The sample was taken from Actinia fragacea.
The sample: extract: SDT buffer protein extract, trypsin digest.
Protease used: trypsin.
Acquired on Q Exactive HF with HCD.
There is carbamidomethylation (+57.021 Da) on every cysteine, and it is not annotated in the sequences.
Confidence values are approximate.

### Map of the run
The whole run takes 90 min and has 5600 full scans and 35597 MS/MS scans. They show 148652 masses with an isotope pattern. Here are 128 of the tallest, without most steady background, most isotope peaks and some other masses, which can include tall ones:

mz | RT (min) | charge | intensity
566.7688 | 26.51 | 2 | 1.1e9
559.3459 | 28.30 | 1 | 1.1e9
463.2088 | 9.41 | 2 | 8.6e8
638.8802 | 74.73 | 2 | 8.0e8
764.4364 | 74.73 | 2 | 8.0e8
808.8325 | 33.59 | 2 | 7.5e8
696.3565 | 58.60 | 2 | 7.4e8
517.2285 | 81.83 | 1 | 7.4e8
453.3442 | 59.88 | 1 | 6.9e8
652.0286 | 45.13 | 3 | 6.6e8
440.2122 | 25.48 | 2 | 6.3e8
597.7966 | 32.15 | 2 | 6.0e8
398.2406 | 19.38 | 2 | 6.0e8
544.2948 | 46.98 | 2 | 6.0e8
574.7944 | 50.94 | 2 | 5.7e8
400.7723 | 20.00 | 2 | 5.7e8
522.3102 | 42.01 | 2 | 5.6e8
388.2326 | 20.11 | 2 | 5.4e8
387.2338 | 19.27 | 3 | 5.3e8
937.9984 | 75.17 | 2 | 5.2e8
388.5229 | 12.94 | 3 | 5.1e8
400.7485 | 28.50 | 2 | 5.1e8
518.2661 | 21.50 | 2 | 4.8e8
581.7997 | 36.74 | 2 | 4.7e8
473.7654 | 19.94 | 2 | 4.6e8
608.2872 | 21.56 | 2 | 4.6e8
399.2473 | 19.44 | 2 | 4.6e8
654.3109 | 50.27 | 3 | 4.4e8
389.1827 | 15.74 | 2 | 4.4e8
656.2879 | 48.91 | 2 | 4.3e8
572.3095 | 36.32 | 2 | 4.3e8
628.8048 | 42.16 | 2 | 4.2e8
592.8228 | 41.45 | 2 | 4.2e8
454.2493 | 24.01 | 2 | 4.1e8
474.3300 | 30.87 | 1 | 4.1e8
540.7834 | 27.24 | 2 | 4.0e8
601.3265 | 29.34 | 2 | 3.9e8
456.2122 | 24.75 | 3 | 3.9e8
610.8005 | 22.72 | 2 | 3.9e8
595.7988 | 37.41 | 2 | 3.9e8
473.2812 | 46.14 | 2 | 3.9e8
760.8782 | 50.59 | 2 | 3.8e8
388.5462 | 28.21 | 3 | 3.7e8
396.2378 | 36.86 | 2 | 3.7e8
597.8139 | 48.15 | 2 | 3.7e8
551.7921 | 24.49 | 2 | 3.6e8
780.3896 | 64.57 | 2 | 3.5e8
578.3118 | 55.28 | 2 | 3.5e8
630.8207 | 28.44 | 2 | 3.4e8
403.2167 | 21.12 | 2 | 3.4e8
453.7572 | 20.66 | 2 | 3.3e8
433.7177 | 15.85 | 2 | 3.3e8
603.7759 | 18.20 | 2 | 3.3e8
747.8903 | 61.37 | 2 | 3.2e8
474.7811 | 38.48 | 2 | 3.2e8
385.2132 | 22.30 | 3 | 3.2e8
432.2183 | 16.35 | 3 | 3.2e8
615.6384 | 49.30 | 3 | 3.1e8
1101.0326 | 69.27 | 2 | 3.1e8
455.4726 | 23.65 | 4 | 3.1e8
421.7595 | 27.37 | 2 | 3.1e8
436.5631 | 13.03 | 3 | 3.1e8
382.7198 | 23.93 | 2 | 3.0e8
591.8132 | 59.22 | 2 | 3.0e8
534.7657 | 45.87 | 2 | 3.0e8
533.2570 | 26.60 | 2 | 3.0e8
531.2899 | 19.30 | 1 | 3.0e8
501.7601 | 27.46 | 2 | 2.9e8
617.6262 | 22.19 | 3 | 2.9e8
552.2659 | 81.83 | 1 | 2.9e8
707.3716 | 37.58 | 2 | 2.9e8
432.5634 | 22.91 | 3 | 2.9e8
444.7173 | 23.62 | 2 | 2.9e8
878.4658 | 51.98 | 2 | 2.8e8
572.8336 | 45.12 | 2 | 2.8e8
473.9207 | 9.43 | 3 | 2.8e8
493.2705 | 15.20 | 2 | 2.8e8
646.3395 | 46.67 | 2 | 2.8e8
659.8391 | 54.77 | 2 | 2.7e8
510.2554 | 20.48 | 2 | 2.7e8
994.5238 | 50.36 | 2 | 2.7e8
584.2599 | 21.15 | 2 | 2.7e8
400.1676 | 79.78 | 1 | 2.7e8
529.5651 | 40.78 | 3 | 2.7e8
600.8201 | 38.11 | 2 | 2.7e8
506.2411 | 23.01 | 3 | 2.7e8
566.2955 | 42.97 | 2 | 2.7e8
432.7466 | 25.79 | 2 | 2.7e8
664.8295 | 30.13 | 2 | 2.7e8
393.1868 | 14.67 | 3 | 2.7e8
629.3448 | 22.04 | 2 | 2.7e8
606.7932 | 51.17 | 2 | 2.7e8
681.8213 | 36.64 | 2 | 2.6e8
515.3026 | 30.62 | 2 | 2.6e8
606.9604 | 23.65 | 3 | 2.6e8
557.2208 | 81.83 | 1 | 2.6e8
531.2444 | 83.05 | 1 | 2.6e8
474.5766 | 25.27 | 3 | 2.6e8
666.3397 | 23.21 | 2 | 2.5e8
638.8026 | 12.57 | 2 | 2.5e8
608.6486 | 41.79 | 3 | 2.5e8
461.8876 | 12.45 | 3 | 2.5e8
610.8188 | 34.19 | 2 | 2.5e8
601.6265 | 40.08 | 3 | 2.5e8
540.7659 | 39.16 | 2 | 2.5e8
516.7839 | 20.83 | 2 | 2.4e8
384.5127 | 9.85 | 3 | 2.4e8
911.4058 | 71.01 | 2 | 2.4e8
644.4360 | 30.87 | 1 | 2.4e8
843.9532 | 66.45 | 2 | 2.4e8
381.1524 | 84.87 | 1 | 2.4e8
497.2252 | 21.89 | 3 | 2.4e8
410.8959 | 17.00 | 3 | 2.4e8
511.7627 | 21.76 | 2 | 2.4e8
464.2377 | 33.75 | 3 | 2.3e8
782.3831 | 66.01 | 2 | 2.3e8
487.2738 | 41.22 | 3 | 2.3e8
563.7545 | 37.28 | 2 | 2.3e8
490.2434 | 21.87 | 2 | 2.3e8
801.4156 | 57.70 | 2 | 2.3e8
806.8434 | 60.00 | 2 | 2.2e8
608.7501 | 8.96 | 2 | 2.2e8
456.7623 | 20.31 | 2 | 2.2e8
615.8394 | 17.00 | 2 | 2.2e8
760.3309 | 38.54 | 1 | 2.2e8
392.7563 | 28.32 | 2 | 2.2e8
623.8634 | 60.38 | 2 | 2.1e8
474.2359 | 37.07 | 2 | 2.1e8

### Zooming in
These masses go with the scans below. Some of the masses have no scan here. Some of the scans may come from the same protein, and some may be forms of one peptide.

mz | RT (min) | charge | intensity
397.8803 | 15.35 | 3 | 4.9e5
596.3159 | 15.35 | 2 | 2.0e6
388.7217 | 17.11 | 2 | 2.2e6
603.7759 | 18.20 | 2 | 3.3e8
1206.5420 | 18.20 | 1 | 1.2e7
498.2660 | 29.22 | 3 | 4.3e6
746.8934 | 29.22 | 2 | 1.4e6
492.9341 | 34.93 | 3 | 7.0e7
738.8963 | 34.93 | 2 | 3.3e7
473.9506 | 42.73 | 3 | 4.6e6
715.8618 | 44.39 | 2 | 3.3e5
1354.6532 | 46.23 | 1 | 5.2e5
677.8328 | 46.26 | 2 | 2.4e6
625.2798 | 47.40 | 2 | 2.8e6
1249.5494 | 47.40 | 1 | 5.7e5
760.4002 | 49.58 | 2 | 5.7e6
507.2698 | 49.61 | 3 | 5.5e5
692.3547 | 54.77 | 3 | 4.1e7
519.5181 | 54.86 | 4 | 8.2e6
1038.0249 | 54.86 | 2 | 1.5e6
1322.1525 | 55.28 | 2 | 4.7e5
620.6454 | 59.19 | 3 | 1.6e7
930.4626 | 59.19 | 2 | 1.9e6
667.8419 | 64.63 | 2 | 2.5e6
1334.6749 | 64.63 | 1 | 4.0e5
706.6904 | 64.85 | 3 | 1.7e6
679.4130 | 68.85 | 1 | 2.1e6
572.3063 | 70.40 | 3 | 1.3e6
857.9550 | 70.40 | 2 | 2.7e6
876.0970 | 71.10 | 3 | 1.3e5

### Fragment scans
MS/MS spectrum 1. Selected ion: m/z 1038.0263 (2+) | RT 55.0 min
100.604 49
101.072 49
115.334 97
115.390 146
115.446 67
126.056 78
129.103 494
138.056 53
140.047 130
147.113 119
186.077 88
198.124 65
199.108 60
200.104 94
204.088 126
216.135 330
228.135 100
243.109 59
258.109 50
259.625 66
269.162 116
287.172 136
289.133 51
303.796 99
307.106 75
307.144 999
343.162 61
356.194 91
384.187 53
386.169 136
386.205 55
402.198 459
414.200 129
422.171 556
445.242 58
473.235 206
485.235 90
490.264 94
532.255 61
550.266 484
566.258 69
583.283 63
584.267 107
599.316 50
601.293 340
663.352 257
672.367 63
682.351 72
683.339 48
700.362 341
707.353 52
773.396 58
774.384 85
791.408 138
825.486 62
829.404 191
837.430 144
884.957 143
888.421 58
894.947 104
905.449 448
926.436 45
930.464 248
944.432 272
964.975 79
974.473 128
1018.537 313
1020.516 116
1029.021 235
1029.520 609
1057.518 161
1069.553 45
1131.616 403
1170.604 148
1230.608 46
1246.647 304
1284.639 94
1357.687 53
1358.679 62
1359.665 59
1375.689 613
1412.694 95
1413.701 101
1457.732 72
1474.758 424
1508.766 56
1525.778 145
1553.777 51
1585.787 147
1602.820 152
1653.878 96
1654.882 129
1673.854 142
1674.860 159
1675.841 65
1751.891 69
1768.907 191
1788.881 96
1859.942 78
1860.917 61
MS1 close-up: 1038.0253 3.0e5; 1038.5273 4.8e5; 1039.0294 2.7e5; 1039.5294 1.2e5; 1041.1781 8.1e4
Interpretation: SKADAQVEDLLNQLKDCK (high, 99%)
From: Major antigen-like (LOC116302485, A0A6P8ILG1, Actinia tenebrosa)
Annotated peaks:
y1	147.113
y2	307.144
y3	422.171
y4	550.266
y5	663.352
y6	791.408
y7	905.449
y8	1018.537
y9	1131.616
y10	1246.647
y11	1375.689
y12	1474.758
y13	1602.820
y14	1673.854
y14++	837.430
y15	1788.881
y15++	894.947
y16++	930.464
b2	216.135
b3	287.172
b4	402.198
b5	473.235
b6	601.293
b7	700.362
b8	829.404
b9	944.432
b10	1057.518
b11	1170.604
b12	1284.639
b13	1412.694
b14	1525.778
b15	1653.878
b16	1768.907
b16++	884.957
b17++	964.975
y1-H2O	129.103
y2-H2O	289.133
y4-H2O	532.255
y6-H2O	773.396
y6-NH3	774.384
y7-NH3	888.421
y11-H2O	1357.687
y12-NH3	1457.732
y13-NH3	1585.787
b2-H2O	198.124
b2-NH3	199.108
b3-H2O	269.162
b4-H2O	384.187
b6-H2O	583.283
b6-NH3	584.267
b7-H2O	682.351
b7-NH3	683.339
b14-NH3	1508.766
b16-NH3	1751.891
a5	445.242
a7	672.367
p-H2O++	1029.021
p-NH3++	1029.520
int(AQ)	200.104
int(QV)	228.135
int(NQ)	243.109
int(ADA)	258.109
int(LNQ)	356.194
int(ADAQ)	386.169
int(KADA)	386.205
int(DAQV)	414.200
Imm-Q	101.072
y11-H2O 13C	1358.679
b13 13C	1413.701
b15 13C	1654.882
y14 13C	1674.860

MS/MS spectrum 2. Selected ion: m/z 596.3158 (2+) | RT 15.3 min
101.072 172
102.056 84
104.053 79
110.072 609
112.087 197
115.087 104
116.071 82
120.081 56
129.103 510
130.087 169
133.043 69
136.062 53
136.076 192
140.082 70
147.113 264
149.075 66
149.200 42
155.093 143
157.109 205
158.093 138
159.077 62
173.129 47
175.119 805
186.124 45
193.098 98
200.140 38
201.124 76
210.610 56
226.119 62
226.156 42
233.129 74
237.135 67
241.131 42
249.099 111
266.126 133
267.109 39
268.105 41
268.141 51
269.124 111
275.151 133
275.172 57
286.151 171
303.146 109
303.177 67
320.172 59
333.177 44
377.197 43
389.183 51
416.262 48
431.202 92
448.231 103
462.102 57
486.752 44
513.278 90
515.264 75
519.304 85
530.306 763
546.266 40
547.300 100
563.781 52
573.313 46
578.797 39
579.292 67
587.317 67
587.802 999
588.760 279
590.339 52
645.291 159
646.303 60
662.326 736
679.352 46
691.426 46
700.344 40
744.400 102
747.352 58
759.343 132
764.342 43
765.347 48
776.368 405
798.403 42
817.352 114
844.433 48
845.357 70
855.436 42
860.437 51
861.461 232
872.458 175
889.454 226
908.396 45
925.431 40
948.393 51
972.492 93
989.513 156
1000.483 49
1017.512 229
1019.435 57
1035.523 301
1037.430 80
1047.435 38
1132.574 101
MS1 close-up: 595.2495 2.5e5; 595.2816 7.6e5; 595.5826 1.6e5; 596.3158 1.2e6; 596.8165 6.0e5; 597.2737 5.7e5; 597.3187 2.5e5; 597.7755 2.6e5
Interpretation: RYQVDNLQR (high, 99%)
From: Major antigen-like (LOC116302485, A0A6P8ILG1, Actinia tenebrosa)
Annotated peaks:
y1	175.119
y2	303.177
y3	416.262
y4	530.306
y6	744.400
y7	872.458
y8	1035.523
b2	320.172
b3	448.231
b4	547.300
b5	662.326
b6	776.368
b7	889.454
b8	1017.512
y1-H2O	157.109
y1-NH3	158.093
y2-NH3	286.151
y4-NH3	513.278
y7-NH3	855.436
b2-NH3	303.146
b3-NH3	431.202
b6-NH3	759.343
b8-NH3	1000.483
a4	519.304
a7	861.461
a8	989.513
p-NH3++	587.802
Imm-Q	101.072
Imm-R-NH3	112.087
Imm-Y	136.076

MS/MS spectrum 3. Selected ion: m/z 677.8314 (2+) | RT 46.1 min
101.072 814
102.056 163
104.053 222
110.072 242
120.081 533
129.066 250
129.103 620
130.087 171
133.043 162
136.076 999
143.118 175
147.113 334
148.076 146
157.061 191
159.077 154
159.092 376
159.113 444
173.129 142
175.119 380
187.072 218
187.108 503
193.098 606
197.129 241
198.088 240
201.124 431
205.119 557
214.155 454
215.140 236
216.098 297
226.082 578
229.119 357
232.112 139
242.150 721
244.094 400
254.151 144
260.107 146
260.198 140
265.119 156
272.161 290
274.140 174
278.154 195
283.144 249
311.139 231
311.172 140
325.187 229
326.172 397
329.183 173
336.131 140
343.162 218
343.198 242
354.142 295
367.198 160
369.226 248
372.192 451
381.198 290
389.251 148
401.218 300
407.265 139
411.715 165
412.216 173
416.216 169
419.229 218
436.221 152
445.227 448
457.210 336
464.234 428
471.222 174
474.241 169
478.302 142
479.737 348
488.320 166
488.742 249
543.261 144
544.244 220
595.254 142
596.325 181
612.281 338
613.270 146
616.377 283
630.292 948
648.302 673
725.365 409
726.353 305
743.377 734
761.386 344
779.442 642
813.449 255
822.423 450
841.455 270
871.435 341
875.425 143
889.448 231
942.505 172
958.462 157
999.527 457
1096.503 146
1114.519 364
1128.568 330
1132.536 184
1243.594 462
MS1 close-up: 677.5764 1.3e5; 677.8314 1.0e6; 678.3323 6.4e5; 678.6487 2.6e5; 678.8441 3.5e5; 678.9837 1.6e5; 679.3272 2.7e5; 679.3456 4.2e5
Interpretation: QLTMSSIQSSSVS (high, 99%)
From: Major antigen-like (LOC116302485, A0A6P8ILG1, Actinia tenebrosa)
Annotated peaks:
y2	205.119
b2	242.150
b3	343.198
b4	474.241
b6	648.302
b7	761.386
b8	889.448
y2-H2O	187.108
y3-H2O	274.140
b3-H2O	325.187
b3-NH3	326.172
b4-NH3	457.210
b5-H2O	543.261
b5-NH3	544.244
b6-H2O	630.292
b7-H2O	743.377
b8-H2O	871.435
b9-H2O	958.462
b11-H2O	1132.536
a1	101.072
a2	214.155
int(SIQ-H2O)	311.172
int(SIQ)	329.183
int(SSIQ)	416.216
Imm-M	104.053

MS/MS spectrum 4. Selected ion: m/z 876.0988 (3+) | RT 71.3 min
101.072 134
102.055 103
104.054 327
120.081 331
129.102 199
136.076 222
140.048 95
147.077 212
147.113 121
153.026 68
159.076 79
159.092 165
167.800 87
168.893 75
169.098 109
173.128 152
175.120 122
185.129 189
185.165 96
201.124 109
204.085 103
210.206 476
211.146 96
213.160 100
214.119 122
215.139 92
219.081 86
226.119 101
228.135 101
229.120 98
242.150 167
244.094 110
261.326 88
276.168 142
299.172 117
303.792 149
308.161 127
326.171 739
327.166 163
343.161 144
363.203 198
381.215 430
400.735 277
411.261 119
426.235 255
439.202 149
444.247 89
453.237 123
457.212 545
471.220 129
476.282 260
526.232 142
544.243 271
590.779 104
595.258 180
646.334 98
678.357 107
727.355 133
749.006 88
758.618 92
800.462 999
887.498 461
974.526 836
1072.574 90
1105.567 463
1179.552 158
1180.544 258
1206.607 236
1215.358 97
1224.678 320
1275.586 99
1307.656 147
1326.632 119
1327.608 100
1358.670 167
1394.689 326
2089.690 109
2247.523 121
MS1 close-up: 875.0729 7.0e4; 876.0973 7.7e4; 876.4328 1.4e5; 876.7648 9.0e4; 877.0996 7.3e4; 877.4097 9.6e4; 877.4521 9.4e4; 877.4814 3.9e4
Interpretation: [Gln->pyro-Glu]-QLTMSSIQSSSVSTTMSSPQVTVTR (high, 99%)
From: Major antigen-like (LOC116302485, A0A6P8ILG1, Actinia tenebrosa)
Annotated peaks:
y1	175.120
y2	276.168
y4	476.282
y7	800.462
y7++	400.735
y8	887.498
y8++	444.247
y9	974.526
y10	1105.567
y11	1206.607
y12	1307.656
y13	1394.689
b3	326.171
b4	457.212
b5	544.243
b3-H2O	308.161
b4-H2O	439.202
b5-H2O	526.232
int(SI-CO)	173.128
int(SI)	201.124
int(LT)	215.139
int(MS)	219.081
int(PQ)	226.119
int(QV)	228.135
int(IQ)	242.150
int(PQVT)	426.235
Imm-Q	101.072
Imm-M	104.054

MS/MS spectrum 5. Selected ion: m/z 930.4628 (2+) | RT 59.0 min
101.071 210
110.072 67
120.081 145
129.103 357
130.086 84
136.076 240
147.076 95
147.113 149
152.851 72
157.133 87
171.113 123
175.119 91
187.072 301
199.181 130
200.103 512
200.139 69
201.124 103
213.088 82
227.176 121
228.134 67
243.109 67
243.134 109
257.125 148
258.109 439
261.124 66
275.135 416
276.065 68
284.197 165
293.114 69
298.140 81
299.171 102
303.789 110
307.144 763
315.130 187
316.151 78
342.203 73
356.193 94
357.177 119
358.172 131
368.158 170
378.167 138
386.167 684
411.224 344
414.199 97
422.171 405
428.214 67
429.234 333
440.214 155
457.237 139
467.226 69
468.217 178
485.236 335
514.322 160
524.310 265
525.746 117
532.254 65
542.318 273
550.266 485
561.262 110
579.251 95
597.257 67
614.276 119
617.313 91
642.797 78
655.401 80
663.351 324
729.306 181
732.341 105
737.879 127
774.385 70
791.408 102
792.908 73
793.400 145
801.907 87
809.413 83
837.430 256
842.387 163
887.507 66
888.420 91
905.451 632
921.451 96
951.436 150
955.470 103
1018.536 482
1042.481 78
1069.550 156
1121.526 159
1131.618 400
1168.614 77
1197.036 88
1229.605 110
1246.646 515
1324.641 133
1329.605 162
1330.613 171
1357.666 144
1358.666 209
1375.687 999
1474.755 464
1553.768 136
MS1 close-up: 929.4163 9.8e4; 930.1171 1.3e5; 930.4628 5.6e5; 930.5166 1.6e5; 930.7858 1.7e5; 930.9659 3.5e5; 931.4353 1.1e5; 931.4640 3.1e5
Against scan 1, this peptide measures about 215.13 Da lighter. Recurring here: scan 1's y6, y7, y8, y9, y10, y11, y12 and y14++. Shifted by that mass: scan 1's b4 to 187.072 (b2 here), b5 to 258.109 (b3 here), b6 to 386.167 (b4 here), b7 to 485.236 (b5 here), b8 to 614.276 (b6 here).
Interpretation: ADAQVEDLLNQLKDCK (high, 99%)
From: Major antigen-like (LOC116302485, A0A6P8ILG1, Actinia tenebrosa)
Annotated peaks:
y1	147.113
y2	307.144
y3	422.171
y4	550.266
y5	663.351
y6	791.408
y7	905.451
y8	1018.536
y9	1131.618
y10	1246.646
y11	1375.687
y12	1474.755
y12++	737.879
y13++	801.907
y14++	837.430
b2	187.072
b3	258.109
b4	386.167
b5	485.236
b6	614.276
b7	729.306
b8	842.387
b9	955.470
b14	1553.768
y1-H2O	129.103
y1-NH3	130.086
y4-H2O	532.254
y6-NH3	774.385
y7-NH3	888.420
y11-NH3	1358.666
y13-H2O++	792.908
y13-NH3++	793.400
b4-H2O	368.158
b5-H2O	467.226
b6-NH3	597.257
a4	358.172
a5	457.237
p-H2O++	921.451
int(LL-CO)	199.181
int(AQ)	200.103
int(QV-CO)	200.139
int(LL)	227.176
int(QV)	228.134
int(NQ)	243.109
int(DC)	276.065
int(AQV)	299.171
int(DAQ)	315.130
int(DLL)	342.203
int(LNQ)	356.193
int(QVE)	357.177
int(DAQV)	414.199
int(AQVE)	428.214
Imm-Q	101.071

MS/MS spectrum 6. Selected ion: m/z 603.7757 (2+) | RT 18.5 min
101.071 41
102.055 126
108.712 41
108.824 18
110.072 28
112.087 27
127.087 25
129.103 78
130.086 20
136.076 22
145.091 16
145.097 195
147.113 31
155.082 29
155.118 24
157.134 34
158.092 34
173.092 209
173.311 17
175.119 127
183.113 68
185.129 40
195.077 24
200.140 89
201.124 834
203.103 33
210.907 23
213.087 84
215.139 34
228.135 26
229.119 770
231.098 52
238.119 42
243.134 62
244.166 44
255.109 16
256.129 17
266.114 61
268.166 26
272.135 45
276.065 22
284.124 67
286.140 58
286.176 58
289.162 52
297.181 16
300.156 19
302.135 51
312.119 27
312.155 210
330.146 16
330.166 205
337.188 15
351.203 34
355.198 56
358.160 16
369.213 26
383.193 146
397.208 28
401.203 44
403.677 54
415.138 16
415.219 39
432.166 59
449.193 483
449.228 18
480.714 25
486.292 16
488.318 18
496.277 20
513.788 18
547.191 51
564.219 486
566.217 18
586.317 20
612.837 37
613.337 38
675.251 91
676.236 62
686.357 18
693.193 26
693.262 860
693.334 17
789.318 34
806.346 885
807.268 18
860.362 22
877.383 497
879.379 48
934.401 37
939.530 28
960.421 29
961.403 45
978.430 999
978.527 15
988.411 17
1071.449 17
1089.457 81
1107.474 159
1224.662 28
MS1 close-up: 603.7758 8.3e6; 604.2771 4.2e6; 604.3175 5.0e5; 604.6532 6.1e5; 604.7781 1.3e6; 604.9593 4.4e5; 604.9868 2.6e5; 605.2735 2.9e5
Interpretation: VETALEDCNR (high, 99%)
From: Major antigen-like (LOC116302485, A0A6P8ILG1, Actinia tenebrosa)
Annotated peaks:
y1	175.119
y2	289.162
y3	449.193
y4	564.219
y5	693.262
y6	806.346
y6++	403.677
y7	877.383
y8	978.430
y9	1107.474
b2	229.119
b3	330.166
b4	401.203
y1-NH3	158.092
y2-NH3	272.135
y3-NH3	432.166
y4-NH3	547.191
y5-H2O	675.251
y5-NH3	676.236
y6-NH3	789.318
y7-NH3	860.362
y8-H2O	960.421
y8-NH3	961.403
y8-H2O++	480.714
y9-H2O	1089.457
b3-H2O	312.155
b4-H2O	383.193
b5-H2O	496.277
a2	201.124
int(TA-CO)	145.097
int(TA-H2O)	155.082
int(AL-CO)	157.134
int(TA)	173.092
int(AL)	185.129
int(ET-CO)	203.103
int(ET-H2O)	213.087
int(LE-CO)	215.139
int(ET)	231.098
int(LE)	243.134
int(TAL-H2O)	268.166
int(DC)	276.065
int(ETA-H2O)	284.124
int(TAL)	286.176
int(ETA)	302.135
int(LED)	358.160
int(ETAL)	415.219
Imm-E	102.055
Imm-R-NH3	112.087

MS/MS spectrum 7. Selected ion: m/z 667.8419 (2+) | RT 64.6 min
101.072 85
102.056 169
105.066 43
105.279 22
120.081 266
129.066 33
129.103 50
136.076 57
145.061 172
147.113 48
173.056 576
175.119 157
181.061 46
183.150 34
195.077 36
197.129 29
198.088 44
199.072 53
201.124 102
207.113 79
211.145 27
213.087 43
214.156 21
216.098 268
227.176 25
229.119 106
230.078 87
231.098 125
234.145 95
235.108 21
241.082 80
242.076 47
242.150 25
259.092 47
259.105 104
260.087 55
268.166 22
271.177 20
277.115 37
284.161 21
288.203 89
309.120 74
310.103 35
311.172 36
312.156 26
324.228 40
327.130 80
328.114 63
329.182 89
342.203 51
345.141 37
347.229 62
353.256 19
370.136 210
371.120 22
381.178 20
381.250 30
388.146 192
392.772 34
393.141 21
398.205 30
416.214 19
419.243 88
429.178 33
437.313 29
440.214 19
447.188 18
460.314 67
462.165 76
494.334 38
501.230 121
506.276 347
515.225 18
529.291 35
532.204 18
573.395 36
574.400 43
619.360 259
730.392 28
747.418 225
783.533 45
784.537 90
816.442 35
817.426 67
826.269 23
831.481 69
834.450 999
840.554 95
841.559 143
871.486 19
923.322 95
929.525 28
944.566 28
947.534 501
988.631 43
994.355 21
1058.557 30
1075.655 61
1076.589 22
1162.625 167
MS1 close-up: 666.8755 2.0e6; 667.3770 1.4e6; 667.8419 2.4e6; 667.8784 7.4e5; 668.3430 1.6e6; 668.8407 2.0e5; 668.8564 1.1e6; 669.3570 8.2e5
Interpretation: [Carbamyl]-ESQLSQISMLR (fairly high, 90%)
From: Major antigen-like (LOC116302485, A0A6P8ILG1, Actinia tenebrosa)
Annotated peaks:
y1	175.119
y2	288.203
y3	419.243
y4	506.276
y5	619.360
y6	747.418
y7	834.450
y8	947.534
y10	1162.625
b1	173.056
b2	260.087
b3	388.146
b4	501.230
y2-NH3	271.177
y6-NH3	730.392
y7-H2O	816.442
y7-NH3	817.426
y8-H2O	929.525
y9-NH3	1058.557
y9-H2O++	529.291
b2-H2O	242.076
b3-H2O	370.136
b3-NH3	371.120
a1	145.061
int(SQ-H2O)	198.088
int(LS)	201.124
int(QL-CO)	214.156
int(SQ)	216.098
int(QL)	242.150
int(SQL-H2O)	311.172
int(SQL)	329.182
int(SQLS)	416.214
Imm-Q	101.072
Imm-E	102.056

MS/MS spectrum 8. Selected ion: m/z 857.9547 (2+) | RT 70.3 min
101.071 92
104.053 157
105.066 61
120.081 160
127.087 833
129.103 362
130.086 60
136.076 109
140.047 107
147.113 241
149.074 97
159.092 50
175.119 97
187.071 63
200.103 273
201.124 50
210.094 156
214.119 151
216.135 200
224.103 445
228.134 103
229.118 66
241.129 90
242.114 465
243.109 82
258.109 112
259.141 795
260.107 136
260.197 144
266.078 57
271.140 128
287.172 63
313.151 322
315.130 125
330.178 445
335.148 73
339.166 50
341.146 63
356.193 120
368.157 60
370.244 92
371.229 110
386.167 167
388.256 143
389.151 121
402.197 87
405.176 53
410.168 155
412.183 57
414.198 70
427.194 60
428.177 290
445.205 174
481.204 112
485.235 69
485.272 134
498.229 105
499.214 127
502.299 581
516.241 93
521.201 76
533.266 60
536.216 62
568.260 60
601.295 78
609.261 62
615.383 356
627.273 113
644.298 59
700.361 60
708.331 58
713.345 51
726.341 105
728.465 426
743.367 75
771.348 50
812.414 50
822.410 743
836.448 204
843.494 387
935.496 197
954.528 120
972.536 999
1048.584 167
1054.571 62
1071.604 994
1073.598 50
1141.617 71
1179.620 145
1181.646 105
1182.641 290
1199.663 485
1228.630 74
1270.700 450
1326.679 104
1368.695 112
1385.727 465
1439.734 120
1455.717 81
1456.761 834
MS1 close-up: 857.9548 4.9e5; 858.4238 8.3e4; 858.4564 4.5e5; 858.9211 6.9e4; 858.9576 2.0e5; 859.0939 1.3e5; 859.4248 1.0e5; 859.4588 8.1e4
Interpretation: [Carbamyl]-SKADAQVEDLLNQLK (medium, 80%); else SK[Carbamyl]ADAQVEDLLNQLK (very low, 5%)
From: Major antigen-like (LOC116302485, A0A6P8ILG1, Actinia tenebrosa)
Annotated peaks (best match):
y1	147.113
y2	260.197
y3	388.256
y4	502.299
y5	615.383
y6	728.465
y7	843.494
y8	972.536
y9	1071.604
y10	1199.663
y11	1270.700
y12	1385.727
y13	1456.761
b2	259.141
b3	330.178
b4	445.205
b5	516.241
b6	644.298
b7	743.367
b13	1455.717
y1-H2O	129.103
y1-NH3	130.086
y3-H2O	370.244
y3-NH3	371.229
y4-NH3	485.272
y8-H2O	954.528
y9-NH3	1054.571
y10-H2O	1181.646
y10-NH3	1182.641
y12-NH3	1368.695
y13-NH3	1439.734
b2-H2O	241.129
b2-NH3	242.114
b3-NH3	313.151
b4-H2O	427.194
b4-NH3	428.177
b5-H2O	498.229
b5-NH3	499.214
b6-NH3	627.273
b7-NH3	726.341
int(AD)	187.071
int(AQ)	200.103
int(VE-CO)	201.124
int(QV)	228.134
int(VE)	229.118
int(NQ)	243.109
int(ADA)	258.109
int(DAQ)	315.130
int(LNQ)	356.193
int(ADAQ)	386.167
int(DAQV)	414.198
Imm-Q	101.071

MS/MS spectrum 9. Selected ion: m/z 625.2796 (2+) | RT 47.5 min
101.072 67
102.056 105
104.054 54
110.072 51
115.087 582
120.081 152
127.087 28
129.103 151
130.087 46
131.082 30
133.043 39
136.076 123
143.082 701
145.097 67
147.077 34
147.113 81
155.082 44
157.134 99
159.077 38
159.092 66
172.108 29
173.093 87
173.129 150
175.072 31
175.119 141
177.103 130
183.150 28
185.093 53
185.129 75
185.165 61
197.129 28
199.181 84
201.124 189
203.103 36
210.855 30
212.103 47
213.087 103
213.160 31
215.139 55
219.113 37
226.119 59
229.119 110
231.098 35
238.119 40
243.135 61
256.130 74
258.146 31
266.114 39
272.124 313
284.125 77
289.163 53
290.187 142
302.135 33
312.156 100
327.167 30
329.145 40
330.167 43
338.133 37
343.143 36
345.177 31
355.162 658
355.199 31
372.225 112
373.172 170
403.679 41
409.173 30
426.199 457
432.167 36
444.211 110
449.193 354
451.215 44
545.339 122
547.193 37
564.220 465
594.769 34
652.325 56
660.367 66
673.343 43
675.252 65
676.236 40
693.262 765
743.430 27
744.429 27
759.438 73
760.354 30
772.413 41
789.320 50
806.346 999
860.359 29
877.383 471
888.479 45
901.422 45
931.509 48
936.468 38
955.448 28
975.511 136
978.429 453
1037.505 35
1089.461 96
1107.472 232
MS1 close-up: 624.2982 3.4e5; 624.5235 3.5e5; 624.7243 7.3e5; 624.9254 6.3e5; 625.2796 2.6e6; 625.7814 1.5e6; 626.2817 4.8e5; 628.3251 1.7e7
Against scan 6, the neutral mass is about 43.01 Da heavier. Shared peaks include that scan's y3, y4, y5, y6, y6++, y7, y8 and y9. Moved by the same mass: that scan's b2 to 272.124, b3 to 373.172, b4 to 444.211.
Interpretation: [Carbamyl]-VETALEDCNR (fairly high, 90%)
From: Major antigen-like (LOC116302485, A0A6P8ILG1, Actinia tenebrosa)
Annotated peaks:
y1	175.119
y2	289.163
y3	449.193
y4	564.220
y5	693.262
y6	806.346
y6++	403.679
y7	877.383
y8	978.429
y9	1107.472
b1	143.082
b2	272.124
b3	373.172
b4	444.211
y3-NH3	432.167
y4-NH3	547.193
y5-H2O	675.252
y5-NH3	676.236
y5-H2O++	338.133
y6-NH3	789.320
y7-NH3	860.359
y9-H2O	1089.461
b3-H2O	355.162
b4-H2O	426.199
a1	115.087
a3	345.177
int(TA-CO)	145.097
int(TA-H2O)	155.082
int(AL-CO)	157.134
int(TA)	173.093
int(AL)	185.129
int(ET-CO)	203.103
int(ET-H2O)	213.087
int(LE-CO)	215.139
int(ET)	231.098
int(LE)	243.135
int(ETA-H2O)	284.125
int(ETA)	302.135
Imm-E	102.056
Imm-C(cam)	133.043

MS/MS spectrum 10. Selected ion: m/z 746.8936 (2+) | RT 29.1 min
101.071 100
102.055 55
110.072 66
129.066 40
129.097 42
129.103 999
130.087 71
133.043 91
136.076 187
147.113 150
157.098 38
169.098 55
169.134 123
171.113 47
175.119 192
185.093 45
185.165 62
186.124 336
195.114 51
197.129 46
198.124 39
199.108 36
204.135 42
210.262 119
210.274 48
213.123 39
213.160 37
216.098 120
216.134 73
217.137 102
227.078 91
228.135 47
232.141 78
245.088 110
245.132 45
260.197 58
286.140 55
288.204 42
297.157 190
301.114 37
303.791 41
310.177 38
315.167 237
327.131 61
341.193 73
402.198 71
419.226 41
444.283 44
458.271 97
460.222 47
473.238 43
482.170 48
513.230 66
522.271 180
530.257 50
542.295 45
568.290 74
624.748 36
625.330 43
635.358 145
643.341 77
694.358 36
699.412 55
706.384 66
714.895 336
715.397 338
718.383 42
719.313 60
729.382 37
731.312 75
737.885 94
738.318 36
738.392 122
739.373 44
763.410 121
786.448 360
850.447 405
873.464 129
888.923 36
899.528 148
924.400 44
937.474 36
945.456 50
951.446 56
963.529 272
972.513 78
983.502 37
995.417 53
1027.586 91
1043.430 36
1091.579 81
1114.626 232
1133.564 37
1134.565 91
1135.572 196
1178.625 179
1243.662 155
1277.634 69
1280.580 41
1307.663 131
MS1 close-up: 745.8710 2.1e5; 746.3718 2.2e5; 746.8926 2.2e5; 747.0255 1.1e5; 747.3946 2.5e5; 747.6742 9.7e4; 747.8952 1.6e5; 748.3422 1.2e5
Interpretation: GKESQLSQISM[Oxidation]LR (high, 99%)
From: Major antigen-like (LOC116302485, A0A6P8ILG1, Actinia tenebrosa)
Annotated peaks:
y1	175.119
y2	288.204
y4	522.271
y5	635.358
y6	763.410
y7	850.447
y8	963.529
y9	1091.579
y10	1178.625
y11	1307.663
y12++	718.383
b2	186.124
b3	315.167
b4	402.198
b5	530.257
b6	643.341
y4-CH4SO	458.271
y6-CH4SO	699.412
y7-CH4SO	786.448
y8-CH4SO	899.528
y9-CH4SO	1027.586
y10-CH4SO	1114.626
y11-CH4SO	1243.662
b2-NH3	169.098
b3-H2O	297.157
b5-NH3	513.230
b6-H2O	625.330
p-CH4SO++	714.895
p-H2O++	737.885
int(KESQ)	473.238
Imm-Q	101.071
Imm-E	102.055
p-CH4SO++ 13C	715.397
p-H2O++ 13C	738.392

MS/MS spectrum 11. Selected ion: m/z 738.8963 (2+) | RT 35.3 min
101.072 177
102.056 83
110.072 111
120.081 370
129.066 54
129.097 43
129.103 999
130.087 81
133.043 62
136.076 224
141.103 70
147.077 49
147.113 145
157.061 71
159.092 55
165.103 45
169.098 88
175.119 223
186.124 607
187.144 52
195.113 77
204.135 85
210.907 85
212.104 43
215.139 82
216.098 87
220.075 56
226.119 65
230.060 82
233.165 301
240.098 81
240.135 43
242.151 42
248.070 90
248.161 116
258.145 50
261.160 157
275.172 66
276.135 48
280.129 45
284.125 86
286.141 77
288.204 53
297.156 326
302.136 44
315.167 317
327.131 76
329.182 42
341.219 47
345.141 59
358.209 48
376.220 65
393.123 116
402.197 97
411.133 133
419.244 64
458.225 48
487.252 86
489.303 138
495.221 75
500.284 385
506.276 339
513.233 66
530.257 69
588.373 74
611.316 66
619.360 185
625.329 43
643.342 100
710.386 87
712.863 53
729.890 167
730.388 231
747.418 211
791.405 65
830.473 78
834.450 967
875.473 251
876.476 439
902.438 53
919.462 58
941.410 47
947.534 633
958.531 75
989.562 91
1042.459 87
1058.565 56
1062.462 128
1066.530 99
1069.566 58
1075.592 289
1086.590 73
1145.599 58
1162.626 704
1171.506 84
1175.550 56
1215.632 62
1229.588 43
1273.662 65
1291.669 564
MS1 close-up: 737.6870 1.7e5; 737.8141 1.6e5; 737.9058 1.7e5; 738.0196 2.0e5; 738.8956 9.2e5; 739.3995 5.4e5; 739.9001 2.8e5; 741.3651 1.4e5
Compared with scan 10, the neutral mass is about 15.99 Da lighter. Recurring here: that scan's b2, b3, b4, b5, b6, y1 and y2. Moved by the same mass: scan 10's y4 to 506.276, y5 to 619.360, y6 to 747.418, y7 to 834.450, y8 to 947.534.
Interpretation: GKESQLSQISMLR (high, 99%)
From: Major antigen-like (LOC116302485, A0A6P8ILG1, Actinia tenebrosa)
Annotated peaks:
y1	175.119
y2	288.204
y3	419.244
y4	506.276
y5	619.360
y6	747.418
y7	834.450
y8	947.534
y9	1075.592
y10	1162.626
y11	1291.669
y12++	710.386
b2	186.124
b3	315.167
b4	402.197
b5	530.257
b6	643.342
y10-NH3	1145.599
y11-H2O	1273.662
b2-NH3	169.098
b3-H2O	297.156
b5-NH3	513.233
b6-H2O	625.329
p-H2O++	729.890
p-NH3++	730.388
int(SQ)	216.098
int(KE-H2O)	240.135
int(QL)	242.151
int(KE)	258.145
int(ESQ-H2O)	327.131
int(SQL)	329.182
int(ESQ)	345.141
int(ESQL)	458.225
Imm-Q	101.072
Imm-E	102.056

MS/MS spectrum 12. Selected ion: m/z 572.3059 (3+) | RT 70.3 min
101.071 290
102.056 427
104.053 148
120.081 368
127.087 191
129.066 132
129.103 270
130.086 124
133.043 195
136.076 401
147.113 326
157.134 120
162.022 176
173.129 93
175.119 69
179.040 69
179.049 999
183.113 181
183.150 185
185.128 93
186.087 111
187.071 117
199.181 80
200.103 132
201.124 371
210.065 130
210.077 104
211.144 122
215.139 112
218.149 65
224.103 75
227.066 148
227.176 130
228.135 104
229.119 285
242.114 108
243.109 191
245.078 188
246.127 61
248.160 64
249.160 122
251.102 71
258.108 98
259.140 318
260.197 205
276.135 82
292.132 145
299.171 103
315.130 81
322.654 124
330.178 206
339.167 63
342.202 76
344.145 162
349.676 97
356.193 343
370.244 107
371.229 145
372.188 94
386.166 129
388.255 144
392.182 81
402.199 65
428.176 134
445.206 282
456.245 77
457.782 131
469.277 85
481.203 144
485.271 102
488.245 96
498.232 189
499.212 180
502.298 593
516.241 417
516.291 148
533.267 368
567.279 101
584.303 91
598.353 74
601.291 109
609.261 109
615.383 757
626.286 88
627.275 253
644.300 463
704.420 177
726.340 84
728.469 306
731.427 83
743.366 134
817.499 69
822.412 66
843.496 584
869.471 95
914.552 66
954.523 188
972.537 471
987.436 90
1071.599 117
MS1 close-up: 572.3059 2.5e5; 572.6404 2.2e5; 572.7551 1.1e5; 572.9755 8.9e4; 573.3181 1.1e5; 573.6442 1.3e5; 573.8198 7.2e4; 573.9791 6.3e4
Interpretation: [Carbamyl]-SKADAQVEDLLNQLK (fairly high, 85%); else something unlisted (very low, 15%)
From: Major antigen-like (LOC116302485, A0A6P8ILG1, Actinia tenebrosa)
Annotated peaks:
y1	147.113
y2	260.197
y3	388.255
y4	502.298
y5	615.383
y6	728.469
y7	843.496
y8	972.537
y9	1071.599
b2	259.140
b3	330.178
b4	445.206
b5	516.241
b6	644.300
b6++	322.654
b7	743.366
b7++	372.188
b9	987.436
y1-H2O	129.103
y1-NH3	130.086
y3-H2O	370.244
y3-NH3	371.229
y4-NH3	485.271
y5-NH3	598.353
y8-H2O	954.523
b2-NH3	242.114
b4-NH3	428.176
b5-H2O	498.232
b5-NH3	499.212
b6-H2O	626.286
b6-NH3	627.275
b7-NH3	726.340
a5	488.245
int(AD)	187.071
int(LL-CO)	199.181
int(AQ)	200.103
int(VE-CO)	201.124
int(ED-H2O)	227.066
int(LL)	227.176
int(QV)	228.135
int(VE)	229.119
int(NQ)	243.109
int(ED)	245.078
int(ADA)	258.108
int(AQV)	299.171
int(DAQ)	315.130
int(DLL)	342.202
int(VED)	344.145
int(LNQ)	356.193
int(ADAQ)	386.166
int(DLLN)	456.245
int(LLNQ)	469.277
Imm-Q	101.071
Imm-E	102.056

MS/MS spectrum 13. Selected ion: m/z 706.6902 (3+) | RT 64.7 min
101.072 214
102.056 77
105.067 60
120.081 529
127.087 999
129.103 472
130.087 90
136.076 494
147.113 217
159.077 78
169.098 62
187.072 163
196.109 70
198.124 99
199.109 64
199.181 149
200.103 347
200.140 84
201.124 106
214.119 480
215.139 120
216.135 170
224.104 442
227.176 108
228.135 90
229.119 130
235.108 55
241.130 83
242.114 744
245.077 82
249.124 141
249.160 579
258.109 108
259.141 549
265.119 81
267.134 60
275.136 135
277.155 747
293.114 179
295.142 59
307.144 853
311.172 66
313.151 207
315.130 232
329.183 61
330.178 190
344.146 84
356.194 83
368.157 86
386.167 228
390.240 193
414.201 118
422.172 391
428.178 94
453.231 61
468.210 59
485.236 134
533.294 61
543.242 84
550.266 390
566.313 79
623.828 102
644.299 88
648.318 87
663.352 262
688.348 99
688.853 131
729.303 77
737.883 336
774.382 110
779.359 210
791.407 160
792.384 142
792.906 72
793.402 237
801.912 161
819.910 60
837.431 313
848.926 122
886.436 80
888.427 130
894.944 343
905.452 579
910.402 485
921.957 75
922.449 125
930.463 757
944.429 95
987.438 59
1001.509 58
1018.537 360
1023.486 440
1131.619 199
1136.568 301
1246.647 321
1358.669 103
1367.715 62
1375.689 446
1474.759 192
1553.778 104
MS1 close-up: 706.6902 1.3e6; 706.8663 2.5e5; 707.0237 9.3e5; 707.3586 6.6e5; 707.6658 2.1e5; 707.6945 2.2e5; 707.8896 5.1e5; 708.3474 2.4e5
Against scan 1, this peptide measures about 43.01 Da heavier. The peaks in common include scan 1's y8, y9, y10, y11, y12, y14++, y15++ and y16++. Moved by the same mass: scan 1's b2 to 259.141, b3 to 330.178, b6 to 644.299, b9 to 987.438.
Interpretation: [Carbamyl]-SKADAQVEDLLNQLKDCK (fairly high, 85%); else SK[Carbamyl]ADAQVEDLLNQLKDCK (very low, 5%)
From: Major antigen-like (LOC116302485, A0A6P8ILG1, Actinia tenebrosa)
Annotated peaks (best match):
y1	147.113
y2	307.144
y3	422.172
y4	550.266
y5	663.352
y6	791.407
y7	905.452
y7++	453.231
y8	1018.537
y9	1131.619
y9++	566.313
y10	1246.647
y10++	623.828
y11	1375.689
y11++	688.348
y12	1474.759
y12++	737.883
y13++	801.912
y14++	837.431
y15++	894.944
y16++	930.463
b2	259.141
b3	330.178
b6	644.299
b9	987.438
y1-H2O	129.103
y1-NH3	130.087
y6-NH3	774.382
y7-NH3	888.427
y8-NH3	1001.509
y11-NH3	1358.669
y13-H2O++	792.906
y13-NH3++	793.402
y15-NH3++	886.436
y16-NH3++	921.957
b2-H2O	241.130
b2-NH3	242.114
b3-NH3	313.151
b4-NH3	428.178
int(AD-CO)	159.077
int(AD)	187.072
int(LL-CO)	199.181
int(AQ)	200.103
int(KA)	200.140
int(VE-CO)	201.124
int(LL)	227.176
int(QV)	228.135
int(VE)	229.119
int(ED)	245.077
int(ADA)	258.109
int(DAQ)	315.130
int(VED)	344.146
int(LNQ)	356.194
int(ADAQ)	386.167
int(DAQV)	414.201
Imm-Q	101.072
Imm-E	102.056
y11++ 13C	688.853

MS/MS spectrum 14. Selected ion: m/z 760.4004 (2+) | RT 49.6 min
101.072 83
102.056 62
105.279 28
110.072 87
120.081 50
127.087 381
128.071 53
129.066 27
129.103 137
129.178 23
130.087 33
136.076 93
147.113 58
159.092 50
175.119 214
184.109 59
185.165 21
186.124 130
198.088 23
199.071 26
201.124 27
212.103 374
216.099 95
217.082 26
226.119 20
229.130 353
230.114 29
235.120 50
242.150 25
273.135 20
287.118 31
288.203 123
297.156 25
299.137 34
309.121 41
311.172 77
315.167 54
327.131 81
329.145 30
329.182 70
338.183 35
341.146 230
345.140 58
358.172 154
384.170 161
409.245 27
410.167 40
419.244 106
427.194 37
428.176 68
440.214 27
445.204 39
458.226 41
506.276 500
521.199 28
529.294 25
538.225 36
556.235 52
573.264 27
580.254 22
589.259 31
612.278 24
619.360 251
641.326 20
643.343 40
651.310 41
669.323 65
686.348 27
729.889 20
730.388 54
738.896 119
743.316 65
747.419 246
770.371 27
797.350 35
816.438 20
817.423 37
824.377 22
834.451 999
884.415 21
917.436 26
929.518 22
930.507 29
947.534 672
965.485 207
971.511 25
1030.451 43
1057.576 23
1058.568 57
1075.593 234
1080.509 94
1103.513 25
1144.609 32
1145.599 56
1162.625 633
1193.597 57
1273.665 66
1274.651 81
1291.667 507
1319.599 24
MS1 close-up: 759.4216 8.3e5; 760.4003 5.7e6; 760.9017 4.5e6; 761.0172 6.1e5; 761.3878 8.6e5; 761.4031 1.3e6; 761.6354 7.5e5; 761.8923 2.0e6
Relative to scan 11, this peptide measures about 43.01 Da heavier. Shared peaks include scan 11's y4, y5, y6, y7, y8, y9, y10 and y11. Shifted by that mass: that scan's b2 to 229.130, b3 to 358.172, b4 to 445.204, b5 to 573.264, b6 to 686.348.
Interpretation: [Carbamyl]-GKESQLSQISMLR (fairly high, 85%); else something unlisted (very low, 15%)
From: Major antigen-like (LOC116302485, A0A6P8ILG1, Actinia tenebrosa)
Annotated peaks:
y1	175.119
y2	288.203
y3	419.244
y4	506.276
y5	619.360
y6	747.419
y7	834.451
y8	947.534
y9	1075.593
y10	1162.625
y11	1291.667
b2	229.130
b3	358.172
b4	445.204
b5	573.264
b6	686.348
y6-NH3	730.388
y7-H2O	816.438
y7-NH3	817.423
y8-H2O	929.518
y8-NH3	930.507
y9-H2O	1057.576
y9-NH3	1058.568
y9-H2O++	529.294
y10-H2O	1144.609
y10-NH3	1145.599
y11-H2O	1273.665
y11-NH3	1274.651
b2-NH3	212.103
b3-NH3	341.146
b4-H2O	427.194
b4-NH3	428.176
b5-NH3	556.235
b6-NH3	669.323
b8-NH3	884.415
int(SQ-H2O)	198.088
int(ES-H2O)	199.071
int(LS)	201.124
int(SQ)	216.099
int(ES)	217.082
int(QL)	242.150
int(SQL-H2O)	311.172
int(ESQ-H2O)	327.131
int(SQL)	329.182
int(ESQ)	345.140
int(ESQL)	458.226
Imm-Q	101.072
Imm-E	102.056

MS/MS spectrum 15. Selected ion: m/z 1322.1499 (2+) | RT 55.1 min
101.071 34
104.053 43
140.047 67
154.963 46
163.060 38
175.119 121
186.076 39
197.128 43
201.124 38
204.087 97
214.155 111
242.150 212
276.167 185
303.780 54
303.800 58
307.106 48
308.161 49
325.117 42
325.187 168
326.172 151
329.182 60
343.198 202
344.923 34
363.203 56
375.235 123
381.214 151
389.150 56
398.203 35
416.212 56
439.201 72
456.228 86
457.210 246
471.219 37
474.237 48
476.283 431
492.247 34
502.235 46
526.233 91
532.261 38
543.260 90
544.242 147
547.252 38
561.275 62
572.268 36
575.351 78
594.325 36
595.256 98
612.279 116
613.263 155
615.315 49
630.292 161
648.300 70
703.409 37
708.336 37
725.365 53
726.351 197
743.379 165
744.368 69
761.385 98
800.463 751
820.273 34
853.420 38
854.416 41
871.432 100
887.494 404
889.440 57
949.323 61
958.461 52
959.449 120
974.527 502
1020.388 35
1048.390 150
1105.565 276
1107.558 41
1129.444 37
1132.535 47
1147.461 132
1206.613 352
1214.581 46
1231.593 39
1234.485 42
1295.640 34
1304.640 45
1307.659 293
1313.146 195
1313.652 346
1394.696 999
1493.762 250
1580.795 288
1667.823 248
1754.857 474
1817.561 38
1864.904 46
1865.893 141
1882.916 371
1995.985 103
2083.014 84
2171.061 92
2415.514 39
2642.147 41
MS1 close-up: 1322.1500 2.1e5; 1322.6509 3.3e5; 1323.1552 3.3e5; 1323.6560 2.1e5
Relative to scan 4, this peptide measures about 17.01 Da heavier. The peaks in common include scan 4's y4, y7, y8, y9, y10, y11, y12 and y13.
Interpretation: QLTMSSIQSSSVSTTMSSPQVTVTR (high, 99%)
From: Major antigen-like (LOC116302485, A0A6P8ILG1, Actinia tenebrosa)
Annotated peaks:
y1	175.119
y2	276.167
y3	375.235
y4	476.283
y5	575.351
y6	703.409
y7	800.463
y8	887.494
y9	974.527
y10	1105.565
y11	1206.613
y12	1307.659
y13	1394.696
y14	1493.762
y15	1580.795
y16	1667.823
y17	1754.857
y18	1882.916
y19	1995.985
y20	2083.014
b2	242.150
b3	343.198
b4	474.237
b5	561.275
b6	648.300
b7	761.385
b8	889.440
y18-H2O	1864.904
y18-NH3	1865.893
b3-H2O	325.187
b3-NH3	326.172
b4-H2O	456.228
b4-NH3	457.210
b5-H2O	543.260
b5-NH3	544.242
b6-H2O	630.292
b7-H2O	743.379
b7-NH3	744.368
b8-H2O	871.432
b9-H2O	958.461
b9-NH3	959.449
b11-H2O	1132.535
b12-H2O	1231.593
a1	101.071
a2	214.155
p-H2O++	1313.146
int(SI)	201.124
int(SIQ)	329.182
int(SSIQ)	416.212
Imm-M	104.053
p-H2O++ 13C	1313.652

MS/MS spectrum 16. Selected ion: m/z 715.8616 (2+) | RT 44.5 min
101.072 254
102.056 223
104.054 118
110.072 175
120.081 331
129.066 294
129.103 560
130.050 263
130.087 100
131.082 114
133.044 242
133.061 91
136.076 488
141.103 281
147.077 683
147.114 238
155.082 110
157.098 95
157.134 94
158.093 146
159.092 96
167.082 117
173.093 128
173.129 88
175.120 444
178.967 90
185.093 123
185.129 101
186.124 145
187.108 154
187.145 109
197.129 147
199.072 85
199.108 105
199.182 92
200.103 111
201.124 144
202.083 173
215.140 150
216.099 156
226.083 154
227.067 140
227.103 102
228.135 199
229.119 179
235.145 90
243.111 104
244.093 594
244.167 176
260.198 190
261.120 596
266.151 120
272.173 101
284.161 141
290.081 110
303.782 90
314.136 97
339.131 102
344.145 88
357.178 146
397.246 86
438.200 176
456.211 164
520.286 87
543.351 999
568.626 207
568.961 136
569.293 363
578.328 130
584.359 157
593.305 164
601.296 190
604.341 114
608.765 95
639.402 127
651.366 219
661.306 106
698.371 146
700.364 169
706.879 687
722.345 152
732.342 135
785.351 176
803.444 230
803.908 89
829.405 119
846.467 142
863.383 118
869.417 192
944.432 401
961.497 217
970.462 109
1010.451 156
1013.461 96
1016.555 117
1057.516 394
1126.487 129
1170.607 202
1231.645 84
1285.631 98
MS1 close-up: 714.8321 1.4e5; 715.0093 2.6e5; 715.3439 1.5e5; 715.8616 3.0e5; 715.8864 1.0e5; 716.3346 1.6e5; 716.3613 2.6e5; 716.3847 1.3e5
Compared with scan 1, the neutral mass is about 644.33 Da lighter. The peaks in common include scan 1's b6, b7, b8, b9, b10 and b11. Shifted by that mass: scan 1's y6 to 147.077 (y1 here), y7 to 261.120 (y2 here).
Interpretation: SKADAQVEDLLNQ (high, 99%)
From: Major antigen-like (LOC116302485, A0A6P8ILG1, Actinia tenebrosa)
Annotated peaks:
y1	147.077
y2	261.120
b6	601.296
b7	700.364
b8	829.405
b9	944.432
b10	1057.516
b11	1170.607
y1-H2O	129.066
y1-NH3	130.050
y2-H2O	243.111
y2-NH3	244.093
y3-NH3	357.178
b2-NH3	199.108
b5-NH3	456.211
int(VED)	344.145
Imm-Q	101.072
Imm-E	102.056

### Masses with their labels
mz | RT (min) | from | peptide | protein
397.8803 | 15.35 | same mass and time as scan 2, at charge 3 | RYQVDNLQR | Major antigen-like (A0A6P8ILG1)
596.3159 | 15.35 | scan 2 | RYQVDNLQR | Major antigen-like (A0A6P8ILG1)
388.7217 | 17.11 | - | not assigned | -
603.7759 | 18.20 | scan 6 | VETALEDCNR | Major antigen-like (A0A6P8ILG1)
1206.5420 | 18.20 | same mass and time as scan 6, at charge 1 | VETALEDCNR | Major antigen-like (A0A6P8ILG1)
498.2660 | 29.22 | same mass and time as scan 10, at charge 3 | GKESQLSQISM[Oxidation]LR | Major antigen-like (A0A6P8ILG1)
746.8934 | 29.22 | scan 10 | GKESQLSQISM[Oxidation]LR | Major antigen-like (A0A6P8ILG1)
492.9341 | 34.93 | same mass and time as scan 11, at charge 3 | GKESQLSQISMLR | Major antigen-like (A0A6P8ILG1)
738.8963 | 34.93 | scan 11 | GKESQLSQISMLR | Major antigen-like (A0A6P8ILG1)
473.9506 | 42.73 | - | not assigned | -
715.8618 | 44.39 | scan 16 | SKADAQVEDLLNQ | Major antigen-like (A0A6P8ILG1)
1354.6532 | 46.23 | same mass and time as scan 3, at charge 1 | QLTMSSIQSSSVS | Major antigen-like (A0A6P8ILG1)
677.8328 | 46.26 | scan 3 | QLTMSSIQSSSVS | Major antigen-like (A0A6P8ILG1)
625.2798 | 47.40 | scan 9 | [Carbamyl]-VETALEDCNR | Major antigen-like (A0A6P8ILG1)
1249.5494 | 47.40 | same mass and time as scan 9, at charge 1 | [Carbamyl]-VETALEDCNR | Major antigen-like (A0A6P8ILG1)
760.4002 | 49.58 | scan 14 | [Carbamyl]-GKESQLSQISMLR | Major antigen-like (A0A6P8ILG1)
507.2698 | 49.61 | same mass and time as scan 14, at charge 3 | [Carbamyl]-GKESQLSQISMLR | Major antigen-like (A0A6P8ILG1)
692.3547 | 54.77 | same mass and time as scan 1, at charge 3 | SKADAQVEDLLNQLKDCK | Major antigen-like (A0A6P8ILG1)
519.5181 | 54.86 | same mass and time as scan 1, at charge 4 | SKADAQVEDLLNQLKDCK | Major antigen-like (A0A6P8ILG1)
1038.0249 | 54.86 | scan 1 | SKADAQVEDLLNQLKDCK | Major antigen-like (A0A6P8ILG1)
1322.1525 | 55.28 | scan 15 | QLTMSSIQSSSVSTTMSSPQVTVTR | Major antigen-like (A0A6P8ILG1)
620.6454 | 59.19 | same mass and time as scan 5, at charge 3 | ADAQVEDLLNQLKDCK | Major antigen-like (A0A6P8ILG1)
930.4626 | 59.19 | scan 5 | ADAQVEDLLNQLKDCK | Major antigen-like (A0A6P8ILG1)
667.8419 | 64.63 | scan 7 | [Carbamyl]-ESQLSQISMLR | Major antigen-like (A0A6P8ILG1)
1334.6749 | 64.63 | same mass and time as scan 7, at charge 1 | [Carbamyl]-ESQLSQISMLR | Major antigen-like (A0A6P8ILG1)
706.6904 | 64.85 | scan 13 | [Carbamyl]-SKADAQVEDLLNQLKDCK (site uncertain) | Major antigen-like (A0A6P8ILG1)
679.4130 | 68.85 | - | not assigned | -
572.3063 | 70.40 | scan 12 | [Carbamyl]-SKADAQVEDLLNQLK | Major antigen-like (A0A6P8ILG1)
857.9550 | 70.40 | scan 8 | [Carbamyl]-SKADAQVEDLLNQLK (site uncertain) | Major antigen-like (A0A6P8ILG1)
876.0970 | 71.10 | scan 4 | [Gln->pyro-Glu]-QLTMSSIQSSSVSTTMSSPQVTVTR | Major antigen-like (A0A6P8ILG1)

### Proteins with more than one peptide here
- Scans 1, 2, 3, 4, 5, 6, 7, 8, 9, 10, 11, 12, 13, 14, 15 and 16: 10 peptides of Major antigen-like (LOC116302485, A0A6P8ILG1, Actinia tenebrosa). These scans cover residues 2670-2710 and 2717-2750 of its 2835 residues.